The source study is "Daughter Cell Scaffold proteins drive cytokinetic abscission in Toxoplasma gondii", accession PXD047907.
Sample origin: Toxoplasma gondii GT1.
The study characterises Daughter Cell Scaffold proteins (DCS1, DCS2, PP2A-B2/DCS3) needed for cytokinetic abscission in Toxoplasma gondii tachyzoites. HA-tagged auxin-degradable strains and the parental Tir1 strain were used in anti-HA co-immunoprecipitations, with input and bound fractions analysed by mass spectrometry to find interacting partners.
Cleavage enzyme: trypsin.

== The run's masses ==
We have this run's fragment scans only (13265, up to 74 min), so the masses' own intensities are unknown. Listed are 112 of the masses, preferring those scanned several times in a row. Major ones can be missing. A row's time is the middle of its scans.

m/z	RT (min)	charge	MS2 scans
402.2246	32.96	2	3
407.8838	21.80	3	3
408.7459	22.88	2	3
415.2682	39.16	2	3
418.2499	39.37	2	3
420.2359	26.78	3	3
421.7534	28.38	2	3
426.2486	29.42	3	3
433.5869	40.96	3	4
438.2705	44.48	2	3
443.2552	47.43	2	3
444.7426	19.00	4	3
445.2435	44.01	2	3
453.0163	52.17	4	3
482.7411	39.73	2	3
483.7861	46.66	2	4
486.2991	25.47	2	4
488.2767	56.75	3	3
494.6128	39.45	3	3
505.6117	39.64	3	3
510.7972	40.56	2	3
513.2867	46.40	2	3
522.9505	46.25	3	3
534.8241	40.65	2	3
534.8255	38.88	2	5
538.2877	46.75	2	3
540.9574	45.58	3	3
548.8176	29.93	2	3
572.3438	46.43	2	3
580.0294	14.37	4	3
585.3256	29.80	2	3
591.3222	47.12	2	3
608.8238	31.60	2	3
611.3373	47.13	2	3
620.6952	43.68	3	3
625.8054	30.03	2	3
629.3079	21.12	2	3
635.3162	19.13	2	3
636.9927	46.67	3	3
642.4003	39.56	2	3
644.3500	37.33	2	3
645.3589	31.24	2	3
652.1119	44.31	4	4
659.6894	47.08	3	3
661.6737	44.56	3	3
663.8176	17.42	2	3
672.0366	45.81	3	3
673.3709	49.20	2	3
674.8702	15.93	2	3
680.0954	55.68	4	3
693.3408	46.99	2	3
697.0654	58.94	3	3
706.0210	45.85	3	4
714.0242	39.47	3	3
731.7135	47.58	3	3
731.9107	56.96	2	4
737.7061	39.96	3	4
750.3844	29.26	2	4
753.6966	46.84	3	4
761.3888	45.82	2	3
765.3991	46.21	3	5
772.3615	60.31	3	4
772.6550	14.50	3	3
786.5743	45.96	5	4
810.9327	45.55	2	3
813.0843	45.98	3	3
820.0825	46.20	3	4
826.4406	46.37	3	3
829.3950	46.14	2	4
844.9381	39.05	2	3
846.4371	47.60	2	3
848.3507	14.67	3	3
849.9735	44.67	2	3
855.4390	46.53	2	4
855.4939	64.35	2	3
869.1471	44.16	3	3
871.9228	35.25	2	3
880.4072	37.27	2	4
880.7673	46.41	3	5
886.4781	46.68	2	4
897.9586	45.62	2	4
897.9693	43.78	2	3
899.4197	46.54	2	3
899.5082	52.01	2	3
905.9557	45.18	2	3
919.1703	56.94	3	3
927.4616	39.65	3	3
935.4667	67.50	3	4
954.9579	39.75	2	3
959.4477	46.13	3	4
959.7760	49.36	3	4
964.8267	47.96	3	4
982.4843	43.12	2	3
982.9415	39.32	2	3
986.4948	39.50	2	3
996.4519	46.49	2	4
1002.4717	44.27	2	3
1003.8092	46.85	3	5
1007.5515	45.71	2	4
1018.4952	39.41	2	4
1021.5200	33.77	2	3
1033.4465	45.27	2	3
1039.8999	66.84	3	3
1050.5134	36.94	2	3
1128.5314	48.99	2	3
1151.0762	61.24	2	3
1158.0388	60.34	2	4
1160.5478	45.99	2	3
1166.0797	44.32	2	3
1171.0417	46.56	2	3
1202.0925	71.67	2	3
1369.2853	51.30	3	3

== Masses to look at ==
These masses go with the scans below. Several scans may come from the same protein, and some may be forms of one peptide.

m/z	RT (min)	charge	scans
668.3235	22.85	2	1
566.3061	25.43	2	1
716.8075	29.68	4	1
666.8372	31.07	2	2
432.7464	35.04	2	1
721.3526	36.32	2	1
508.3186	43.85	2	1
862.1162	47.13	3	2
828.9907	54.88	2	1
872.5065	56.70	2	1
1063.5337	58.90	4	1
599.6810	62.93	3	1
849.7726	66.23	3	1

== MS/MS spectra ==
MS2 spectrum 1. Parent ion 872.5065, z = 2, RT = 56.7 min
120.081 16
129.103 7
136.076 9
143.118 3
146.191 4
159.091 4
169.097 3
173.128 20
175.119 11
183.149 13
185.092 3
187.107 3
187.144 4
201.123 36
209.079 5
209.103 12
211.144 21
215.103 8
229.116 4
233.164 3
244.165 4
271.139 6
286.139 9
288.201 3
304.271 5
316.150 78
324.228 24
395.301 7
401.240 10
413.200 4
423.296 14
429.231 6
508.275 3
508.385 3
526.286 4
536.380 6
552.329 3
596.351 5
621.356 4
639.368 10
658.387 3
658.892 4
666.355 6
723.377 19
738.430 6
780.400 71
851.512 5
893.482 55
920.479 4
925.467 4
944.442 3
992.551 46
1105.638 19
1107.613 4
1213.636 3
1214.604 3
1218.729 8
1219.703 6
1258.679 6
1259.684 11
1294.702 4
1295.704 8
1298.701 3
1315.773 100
Fragment assignments:
m/z 136.076: imm. Y
m/z 173.128: a2
m/z 175.119: y1
m/z 183.149: internal IP-CO
m/z 201.123: b2
m/z 211.144: internal IP
m/z 229.116: internal LD
m/z 288.201: y2
m/z 316.150: b3
m/z 324.228: internal IPL
m/z 401.240: a4
m/z 423.296: internal PLLV
m/z 429.231: b4
m/z 508.275: b5-H2O
m/z 526.286: b5
m/z 536.380: internal PLLVL
m/z 621.356: b6-H2O
m/z 639.368: b6
m/z 658.387: y13++
m/z 658.892: y13++ isotope
m/z 666.355: y6
m/z 723.377: y7
m/z 780.400: y8
m/z 893.482: y9
m/z 992.551: y10
m/z 1105.638: y11
m/z 1218.729: y12
m/z 1315.773: y13
Peptide candidates:
- SLDIPLLVLGGGGYTIR (prob. 99%)
Protein: Histone deacetylase (TGGT1_227290, A0A125YPH2)

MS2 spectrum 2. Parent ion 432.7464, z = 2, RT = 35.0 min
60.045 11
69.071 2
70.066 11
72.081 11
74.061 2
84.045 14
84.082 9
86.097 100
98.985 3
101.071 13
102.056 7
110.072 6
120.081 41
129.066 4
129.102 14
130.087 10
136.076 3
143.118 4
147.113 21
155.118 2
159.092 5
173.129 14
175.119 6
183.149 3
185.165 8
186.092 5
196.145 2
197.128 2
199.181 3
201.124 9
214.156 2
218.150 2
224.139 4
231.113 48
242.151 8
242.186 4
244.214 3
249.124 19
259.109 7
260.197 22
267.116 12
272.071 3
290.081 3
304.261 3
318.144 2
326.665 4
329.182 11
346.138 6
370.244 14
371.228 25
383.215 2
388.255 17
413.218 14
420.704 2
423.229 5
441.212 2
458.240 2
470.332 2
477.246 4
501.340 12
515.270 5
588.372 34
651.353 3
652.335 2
Fragment assignments:
m/z 60.045: imm. S
m/z 84.045: imm. E-H2O
m/z 84.082: imm. K-NH3
m/z 86.097: imm. L/I
m/z 101.071: imm. Q
m/z 102.056: a1
m/z 120.081: imm. F
m/z 129.102: y1-H2O
m/z 130.087: y1-NH3
m/z 147.113: y1
m/z 173.129: internal SL-CO
m/z 201.124: internal SL
m/z 214.156: internal LQ-CO
m/z 242.151: internal LQ
m/z 242.186: y2-H2O
m/z 249.124: a2
m/z 259.109: b2-H2O
m/z 260.197: y2
m/z 329.182: internal SLQ
m/z 346.138: b3-H2O
m/z 370.244: y3-H2O
m/z 371.228: y3-NH3
m/z 388.255: y3
m/z 501.340: y4
m/z 588.372: y5
Peptide candidates:
- EFSLQLK (prob. 95%)
Protein: Histone deacetylase (TGGT1_227290, A0A125YPH2)

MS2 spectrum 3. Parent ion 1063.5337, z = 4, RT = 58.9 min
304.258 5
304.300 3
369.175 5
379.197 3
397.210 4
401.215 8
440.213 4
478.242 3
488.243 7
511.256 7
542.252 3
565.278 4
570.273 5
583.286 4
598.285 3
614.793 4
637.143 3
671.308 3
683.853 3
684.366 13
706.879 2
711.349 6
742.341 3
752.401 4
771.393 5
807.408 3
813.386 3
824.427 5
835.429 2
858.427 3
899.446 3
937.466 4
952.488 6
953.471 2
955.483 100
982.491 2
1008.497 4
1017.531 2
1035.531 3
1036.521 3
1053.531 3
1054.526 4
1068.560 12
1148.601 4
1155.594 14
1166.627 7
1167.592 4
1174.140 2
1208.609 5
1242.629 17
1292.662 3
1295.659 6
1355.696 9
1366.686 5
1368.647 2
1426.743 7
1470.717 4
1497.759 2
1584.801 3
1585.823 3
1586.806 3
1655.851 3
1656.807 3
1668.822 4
Fragment assignments: none made
Peptide candidates: unidentified

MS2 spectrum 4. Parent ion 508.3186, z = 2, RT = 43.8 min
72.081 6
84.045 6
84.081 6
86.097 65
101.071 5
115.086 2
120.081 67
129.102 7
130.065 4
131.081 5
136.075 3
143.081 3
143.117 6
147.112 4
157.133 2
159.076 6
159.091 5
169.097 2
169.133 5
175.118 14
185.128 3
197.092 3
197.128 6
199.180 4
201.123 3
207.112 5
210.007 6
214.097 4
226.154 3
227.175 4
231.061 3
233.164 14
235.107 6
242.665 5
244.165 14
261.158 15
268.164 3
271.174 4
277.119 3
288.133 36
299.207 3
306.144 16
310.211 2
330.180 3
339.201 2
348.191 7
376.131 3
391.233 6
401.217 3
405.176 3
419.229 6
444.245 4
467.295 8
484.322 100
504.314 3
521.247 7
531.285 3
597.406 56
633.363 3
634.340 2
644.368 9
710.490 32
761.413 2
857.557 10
Fragment assignments:
m/z 72.081: imm. V
m/z 86.097: imm. L/I
m/z 120.081: imm. F
m/z 131.081: a2
m/z 159.076: b2
m/z 169.133: internal PV-CO
m/z 175.118: y1
m/z 197.128: internal PV
m/z 199.180: internal LL-CO
m/z 207.112: internal SF-CO
m/z 227.175: internal LL
m/z 233.164: internal FL-CO
m/z 235.107: internal SF
m/z 242.665: y4++
m/z 261.158: internal FL
m/z 271.174: y2-NH3
m/z 288.133: b3-H2O
m/z 299.207: y5++
m/z 306.144: b3
m/z 310.211: internal LPV
m/z 330.180: internal SFL-H2O
m/z 348.191: internal SFL
m/z 391.233: a4
m/z 401.217: b4-H2O
m/z 419.229: b4
m/z 467.295: y4-NH3
m/z 484.322: y4
m/z 597.406: y5
m/z 710.490: y6
m/z 857.557: y7
Peptide candidates:
- ASFLLPVLR (prob. 99%)
Protein: Adaptin n terminal region domain-containing protein (TGGT1_309370, S7W7P4)

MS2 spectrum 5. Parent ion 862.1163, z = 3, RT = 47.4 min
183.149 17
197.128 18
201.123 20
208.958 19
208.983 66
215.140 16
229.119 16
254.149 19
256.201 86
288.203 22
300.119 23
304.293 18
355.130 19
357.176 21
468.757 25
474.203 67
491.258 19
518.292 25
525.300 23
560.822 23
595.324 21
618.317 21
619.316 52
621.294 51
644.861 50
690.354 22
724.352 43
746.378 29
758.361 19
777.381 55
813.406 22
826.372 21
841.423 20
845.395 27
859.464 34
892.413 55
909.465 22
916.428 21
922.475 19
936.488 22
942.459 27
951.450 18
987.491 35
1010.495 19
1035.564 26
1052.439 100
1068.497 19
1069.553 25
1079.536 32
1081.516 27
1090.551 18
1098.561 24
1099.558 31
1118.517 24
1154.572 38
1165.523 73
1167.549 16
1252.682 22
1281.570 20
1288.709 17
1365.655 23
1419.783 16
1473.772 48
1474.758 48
Fragment assignments:
m/z 197.128: b2
m/z 491.258: y5
m/z 518.292: b10++
m/z 619.316: y7
m/z 644.861: b13-H2O++
m/z 690.354: y8
m/z 777.381: y9
m/z 892.413: y10
m/z 1035.564: b10
m/z 1052.439: y11
m/z 1165.523: y12
m/z 1288.709: b13-H2O
m/z 1365.655: y14
Peptide candidates:
- VPAVRPC(cam)AALLASLIC(cam)DSAGASTAGR (prob. 90%)
Protein: Adaptin n terminal region domain-containing protein (TGGT1_309370, S7W7P4)

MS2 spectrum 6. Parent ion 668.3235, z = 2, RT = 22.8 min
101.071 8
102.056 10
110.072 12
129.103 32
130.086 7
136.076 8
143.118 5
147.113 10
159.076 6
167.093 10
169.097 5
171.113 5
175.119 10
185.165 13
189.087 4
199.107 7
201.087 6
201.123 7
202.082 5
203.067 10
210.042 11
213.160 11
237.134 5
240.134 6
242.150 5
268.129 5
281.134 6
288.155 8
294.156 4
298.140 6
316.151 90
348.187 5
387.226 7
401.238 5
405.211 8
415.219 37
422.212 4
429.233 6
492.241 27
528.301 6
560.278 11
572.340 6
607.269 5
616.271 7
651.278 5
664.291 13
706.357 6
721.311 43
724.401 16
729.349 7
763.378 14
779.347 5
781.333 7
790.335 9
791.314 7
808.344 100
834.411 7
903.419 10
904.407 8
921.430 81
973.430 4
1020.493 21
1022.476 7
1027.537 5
Fragment assignments:
m/z 129.103: y1-H2O
m/z 130.086: y1-NH3
m/z 147.113: y1
m/z 185.165: internal IV-CO
m/z 201.123: internal LS
m/z 202.082: internal NS
m/z 203.067: b2
m/z 213.160: internal IV
m/z 288.155: a3
m/z 298.140: b3-H2O
m/z 316.151: b3
m/z 348.187: y3
m/z 387.226: a4
m/z 405.211: y4
m/z 415.219: b4
m/z 492.241: y5
m/z 528.301: b5
m/z 607.269: y6
m/z 664.291: y7
m/z 721.311: y8
m/z 790.335: y9-H2O
m/z 791.314: y9-NH3
m/z 808.344: y9
m/z 903.419: y10-H2O
m/z 904.407: y10-NH3
m/z 921.430: y10
m/z 1020.493: y11
Peptide candidates:
- SDIVLSGGDSGNSK (prob. 99%)
Protein: WD domain, G-beta repeat-containing protein (TGGT1_228400, S7UXV0)

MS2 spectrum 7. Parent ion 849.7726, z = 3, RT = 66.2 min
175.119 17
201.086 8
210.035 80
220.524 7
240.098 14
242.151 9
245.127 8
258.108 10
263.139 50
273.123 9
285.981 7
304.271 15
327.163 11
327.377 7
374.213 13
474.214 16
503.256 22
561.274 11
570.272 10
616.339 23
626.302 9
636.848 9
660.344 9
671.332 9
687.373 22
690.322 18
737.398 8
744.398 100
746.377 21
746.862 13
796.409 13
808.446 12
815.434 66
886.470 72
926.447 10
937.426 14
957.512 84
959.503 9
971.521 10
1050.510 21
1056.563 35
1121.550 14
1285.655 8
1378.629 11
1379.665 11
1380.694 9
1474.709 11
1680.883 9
Fragment assignments:
m/z 175.119: y1
m/z 201.086: internal AE
m/z 240.098: internal EQ-H2O
m/z 242.151: internal QI
m/z 258.108: internal EQ
m/z 327.163: b4-H2O
m/z 374.213: y3
m/z 474.214: b5
m/z 503.256: y4
m/z 616.339: y5
m/z 687.373: y6
m/z 744.398: y7
m/z 815.434: y8
m/z 886.470: y9
m/z 937.426: b9
m/z 957.512: y10
m/z 1050.510: b10
m/z 1056.563: y11
m/z 1121.550: b11
m/z 1378.629: b13
m/z 1474.709: b14-NH3
Peptide candidates:
- TATAESFTQIAEQLVAAAGALEAQR (prob. 99%)
Protein: Adaptin n terminal region domain-containing protein (TGGT1_309370, S7W7P4)

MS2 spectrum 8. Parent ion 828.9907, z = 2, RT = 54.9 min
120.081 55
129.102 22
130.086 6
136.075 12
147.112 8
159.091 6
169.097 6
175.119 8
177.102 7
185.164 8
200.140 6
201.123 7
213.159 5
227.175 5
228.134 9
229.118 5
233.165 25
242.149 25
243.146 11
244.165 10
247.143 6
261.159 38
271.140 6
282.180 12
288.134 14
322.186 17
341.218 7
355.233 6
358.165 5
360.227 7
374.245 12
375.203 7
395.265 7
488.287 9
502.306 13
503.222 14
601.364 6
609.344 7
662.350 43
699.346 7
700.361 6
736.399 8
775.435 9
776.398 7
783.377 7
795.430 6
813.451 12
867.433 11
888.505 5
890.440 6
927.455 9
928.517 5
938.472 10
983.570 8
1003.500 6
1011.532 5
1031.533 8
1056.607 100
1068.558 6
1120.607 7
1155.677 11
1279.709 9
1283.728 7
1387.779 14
Fragment assignments:
m/z 120.081: imm. F
m/z 129.102: y1-H2O
m/z 130.086: y1-NH3
m/z 147.112: y1
m/z 169.097: internal PA
m/z 200.140: internal QV-CO
m/z 227.175: internal LI
m/z 228.134: internal QV
m/z 233.165: a2
m/z 242.149: internal IQ
m/z 243.146: b2-H2O
m/z 244.165: y2
m/z 261.159: b2
m/z 282.180: internal PAL
m/z 341.218: internal IQV
m/z 355.233: internal LIQ
m/z 374.245: b3
m/z 395.265: internal PALL
m/z 502.306: b4
m/z 601.364: b5
m/z 662.350: y6
m/z 775.435: y7
m/z 1056.607: y10
m/z 1155.677: y11
m/z 1283.728: y12
Peptide candidates:
- FLIQVPALLPSSFPK (prob. 99%)
Protein: Adaptin n terminal region domain-containing protein (TGGT1_309370, S7W7P4)

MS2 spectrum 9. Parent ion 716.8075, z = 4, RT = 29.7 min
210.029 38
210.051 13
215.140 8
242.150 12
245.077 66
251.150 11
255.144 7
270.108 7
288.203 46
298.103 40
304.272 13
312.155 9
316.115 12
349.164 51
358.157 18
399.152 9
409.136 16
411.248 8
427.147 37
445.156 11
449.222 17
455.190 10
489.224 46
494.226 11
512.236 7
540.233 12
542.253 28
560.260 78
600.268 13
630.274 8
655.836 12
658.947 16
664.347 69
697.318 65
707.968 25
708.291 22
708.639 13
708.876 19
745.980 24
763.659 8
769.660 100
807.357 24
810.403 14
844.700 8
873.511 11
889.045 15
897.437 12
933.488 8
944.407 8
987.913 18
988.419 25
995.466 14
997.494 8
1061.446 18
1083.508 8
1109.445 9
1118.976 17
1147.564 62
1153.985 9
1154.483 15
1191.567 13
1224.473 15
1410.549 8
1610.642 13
Fragment assignments:
m/z 245.077: internal DE
m/z 251.150: internal LH
m/z 255.144: y2-NH3
m/z 298.103: b3-H2O
m/z 316.115: b3
m/z 349.164: y6++
m/z 427.147: b4-H2O
m/z 445.156: b4
m/z 449.222: y8++
m/z 489.224: y4
m/z 540.233: b5-H2O
m/z 542.253: y10++
m/z 560.260: y5
m/z 658.947: y18+++
m/z 697.318: y6
m/z 707.968: y19+++
m/z 745.980: y20+++
m/z 769.660: y21+++
m/z 807.357: y22+++
m/z 810.403: y7
m/z 897.437: y8
m/z 944.407: y17++
m/z 987.913: y18++
m/z 988.419: y18++ isotope
m/z 1061.446: y19++
m/z 1083.508: y10
m/z 1153.985: y21++
m/z 1154.483: y21++ isotope
Peptide candidates:
- EADEIANFSSSRDEDDGESLHAGC(cam)PR (prob. 99%)
Protein: WD domain, G-beta repeat-containing protein (TGGT1_228400, S7UXV0)

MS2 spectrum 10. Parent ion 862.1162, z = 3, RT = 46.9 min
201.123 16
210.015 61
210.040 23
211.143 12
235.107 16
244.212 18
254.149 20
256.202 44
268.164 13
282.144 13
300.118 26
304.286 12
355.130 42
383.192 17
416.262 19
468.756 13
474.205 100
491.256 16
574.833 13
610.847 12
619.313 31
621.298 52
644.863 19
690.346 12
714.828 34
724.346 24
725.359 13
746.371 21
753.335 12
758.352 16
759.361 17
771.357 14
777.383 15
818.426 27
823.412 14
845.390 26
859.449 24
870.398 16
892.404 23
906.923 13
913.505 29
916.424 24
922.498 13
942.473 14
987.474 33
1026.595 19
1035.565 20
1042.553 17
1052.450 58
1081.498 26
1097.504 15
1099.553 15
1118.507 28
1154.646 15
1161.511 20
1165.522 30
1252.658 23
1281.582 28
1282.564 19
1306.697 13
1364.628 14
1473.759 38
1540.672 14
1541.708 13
The same precursor as scan 5 and at about the same time. Shared peaks include that scan's b10, y5, y7, y8, y9, y10, y11 and y12.
Fragment assignments:
m/z 268.164: b3
m/z 491.256: y5
m/z 574.833: b11++
m/z 619.313: y7
m/z 644.863: b13-H2O++
m/z 690.346: y8
m/z 759.361: y9-H2O
m/z 777.383: y9
m/z 823.412: y17-NH3++
m/z 892.404: y10
m/z 922.498: b9
m/z 1035.565: b10
m/z 1052.450: y11
m/z 1165.522: y12
Peptide candidates:
- VPAVRPC(cam)AALLASLIC(cam)DSAGASTAGR (prob. 90%)
Protein: Adaptin n terminal region domain-containing protein (TGGT1_309370, S7W7P4)

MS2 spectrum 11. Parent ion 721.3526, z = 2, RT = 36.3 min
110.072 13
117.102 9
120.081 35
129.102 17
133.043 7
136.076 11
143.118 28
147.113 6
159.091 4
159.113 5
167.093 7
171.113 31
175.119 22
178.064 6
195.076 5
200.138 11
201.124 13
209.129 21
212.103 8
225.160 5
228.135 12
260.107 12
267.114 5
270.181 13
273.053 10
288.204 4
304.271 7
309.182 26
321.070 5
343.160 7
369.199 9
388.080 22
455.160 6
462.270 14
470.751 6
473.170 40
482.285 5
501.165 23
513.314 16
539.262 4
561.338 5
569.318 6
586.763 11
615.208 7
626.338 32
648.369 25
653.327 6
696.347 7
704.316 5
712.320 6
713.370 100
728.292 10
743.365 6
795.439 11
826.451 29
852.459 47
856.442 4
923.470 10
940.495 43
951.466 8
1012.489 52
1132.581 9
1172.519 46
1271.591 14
Fragment assignments:
m/z 120.081: imm. F
m/z 133.043: imm. C(cam)
m/z 143.118: a2
m/z 171.113: b2
m/z 175.119: y1
m/z 270.181: b3
m/z 288.204: y2
m/z 462.270: y4
m/z 561.338: y5
m/z 586.763: y10++
m/z 648.369: y6
m/z 795.439: y7
m/z 852.459: y8
m/z 1012.489: y9
m/z 1172.519: y10
m/z 1271.591: y11
Peptide candidates:
- AVVC(cam)C(cam)GFSVSSLR (prob. 99%)
Protein: Inositol-1-monophosphatase (TGGT1_222970, S7UK47)

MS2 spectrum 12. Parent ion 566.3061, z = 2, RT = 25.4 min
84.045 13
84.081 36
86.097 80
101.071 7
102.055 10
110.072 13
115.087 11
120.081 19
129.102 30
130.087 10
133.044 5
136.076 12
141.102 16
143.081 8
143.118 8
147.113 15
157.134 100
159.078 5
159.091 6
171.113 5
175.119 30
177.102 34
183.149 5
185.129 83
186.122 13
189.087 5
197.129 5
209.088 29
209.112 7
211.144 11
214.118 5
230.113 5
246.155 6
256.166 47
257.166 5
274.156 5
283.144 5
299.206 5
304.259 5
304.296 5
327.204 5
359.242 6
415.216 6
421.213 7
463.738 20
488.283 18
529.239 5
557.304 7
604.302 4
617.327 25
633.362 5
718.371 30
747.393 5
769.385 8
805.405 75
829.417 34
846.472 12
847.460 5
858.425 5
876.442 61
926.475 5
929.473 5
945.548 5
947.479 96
Fragment assignments:
m/z 84.045: imm. E-H2O
m/z 86.097: imm. L/I
m/z 102.055: imm. E
m/z 115.087: internal AA-CO
m/z 143.081: internal AA
m/z 157.134: a2
m/z 159.078: internal AS
m/z 175.119: y1
m/z 185.129: b2
m/z 189.087: internal ST
m/z 230.113: internal AAS
m/z 246.155: y2
m/z 256.166: b3
m/z 299.206: a4
m/z 327.204: b4
m/z 359.242: y3
m/z 488.283: y4
m/z 557.304: p-H2O++
m/z 617.327: y5
m/z 718.371: y6
m/z 805.405: y7
m/z 858.425: y8-H2O
m/z 876.442: y8
m/z 929.473: y9-H2O
m/z 947.479: y9
Peptide candidates:
- ALAASTEELAR (prob. 99%)
Protein: Inositol-1-monophosphatase (TGGT1_222970, S7UK47)

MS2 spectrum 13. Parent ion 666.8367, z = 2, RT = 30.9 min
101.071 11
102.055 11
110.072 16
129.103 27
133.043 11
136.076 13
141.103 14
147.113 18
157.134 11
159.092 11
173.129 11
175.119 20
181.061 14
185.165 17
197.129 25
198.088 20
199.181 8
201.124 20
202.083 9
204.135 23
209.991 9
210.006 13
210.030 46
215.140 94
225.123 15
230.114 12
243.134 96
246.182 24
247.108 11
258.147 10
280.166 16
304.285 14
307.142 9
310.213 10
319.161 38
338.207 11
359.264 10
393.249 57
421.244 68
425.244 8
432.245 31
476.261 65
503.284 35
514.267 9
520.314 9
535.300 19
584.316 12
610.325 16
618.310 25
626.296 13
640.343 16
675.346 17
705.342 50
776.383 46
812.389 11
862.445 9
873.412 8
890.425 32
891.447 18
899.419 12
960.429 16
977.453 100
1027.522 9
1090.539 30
Fragment assignments: none made
Peptide candidates: not identified

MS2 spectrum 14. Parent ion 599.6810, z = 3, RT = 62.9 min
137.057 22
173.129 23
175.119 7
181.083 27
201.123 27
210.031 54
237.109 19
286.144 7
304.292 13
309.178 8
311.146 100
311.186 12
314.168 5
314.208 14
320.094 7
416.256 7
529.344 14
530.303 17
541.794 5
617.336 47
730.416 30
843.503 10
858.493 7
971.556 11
Fragment assignments:
m/z 173.129: a2
m/z 175.119: y1
m/z 201.123: b2
m/z 314.208: b3
m/z 530.303: y5
m/z 541.794: y10-NH3++
m/z 617.336: y6
m/z 730.416: y7
m/z 843.503: y8
m/z 971.556: y9
Peptide candidates:
- SLLVDAVQQLLSGANLR (prob. 99%)
Protein: Uncharacterized protein (TGGT1_214140, S7VZ47)

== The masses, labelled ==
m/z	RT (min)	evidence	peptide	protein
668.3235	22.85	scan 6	SDIVLSGGDSGNSK	WD domain, G-beta repeat-containing protein (S7UXV0)
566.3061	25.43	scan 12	ALAASTEELAR	Inositol-1-monophosphatase (S7UK47)
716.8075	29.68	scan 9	EADEIANFSSSRDEDDGESLHAGC(cam)PR	WD domain, G-beta repeat-containing protein (S7UXV0)
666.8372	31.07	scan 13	unlabelled	-
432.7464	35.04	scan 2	EFSLQLK	Histone deacetylase (A0A125YPH2)
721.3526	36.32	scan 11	AVVC(cam)C(cam)GFSVSSLR	Inositol-1-monophosphatase (S7UK47)
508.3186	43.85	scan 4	ASFLLPVLR	Adaptin n terminal region domain-containing protein (S7W7P4)
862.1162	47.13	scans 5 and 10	VPAVRPC(cam)AALLASLIC(cam)DSAGASTAGR	Adaptin n terminal region domain-containing protein (S7W7P4)
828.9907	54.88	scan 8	FLIQVPALLPSSFPK	Adaptin n terminal region domain-containing protein (S7W7P4)
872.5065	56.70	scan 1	SLDIPLLVLGGGGYTIR	Histone deacetylase (A0A125YPH2)
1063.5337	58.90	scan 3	unlabelled	-
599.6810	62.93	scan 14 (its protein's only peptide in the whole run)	SLLVDAVQQLLSGANLR	Uncharacterized protein (S7VZ47) (rests on one peptide)
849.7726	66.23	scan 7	TATAESFTQIAEQLVAAAGALEAQR	Adaptin n terminal region domain-containing protein (S7W7P4)

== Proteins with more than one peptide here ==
- Scans 1 and 2: 2 peptides of Histone deacetylase (TGGT1_227290, A0A125YPH2). These scans cover residues 85-91 and 291-307 of its 451 residues.
- Scans 4, 5, 7, 8 and 10: 4 peptides of Adaptin n terminal region domain-containing protein (TGGT1_309370, S7W7P4). These scans cover residues 224-238, 455-479, 508-516 and 584-609 of its 1355 residues.
- Scans 6 and 9: 2 peptides of WD domain, G-beta repeat-containing protein (TGGT1_228400, S7UXV0). These scans cover residues 435-448 and 482-507 of its 632 residues.
- Scans 11 and 12: 2 peptides of Inositol-1-monophosphatase (TGGT1_222970, S7UK47). These scans cover residues 168-180 and 276-286 of its 297 residues.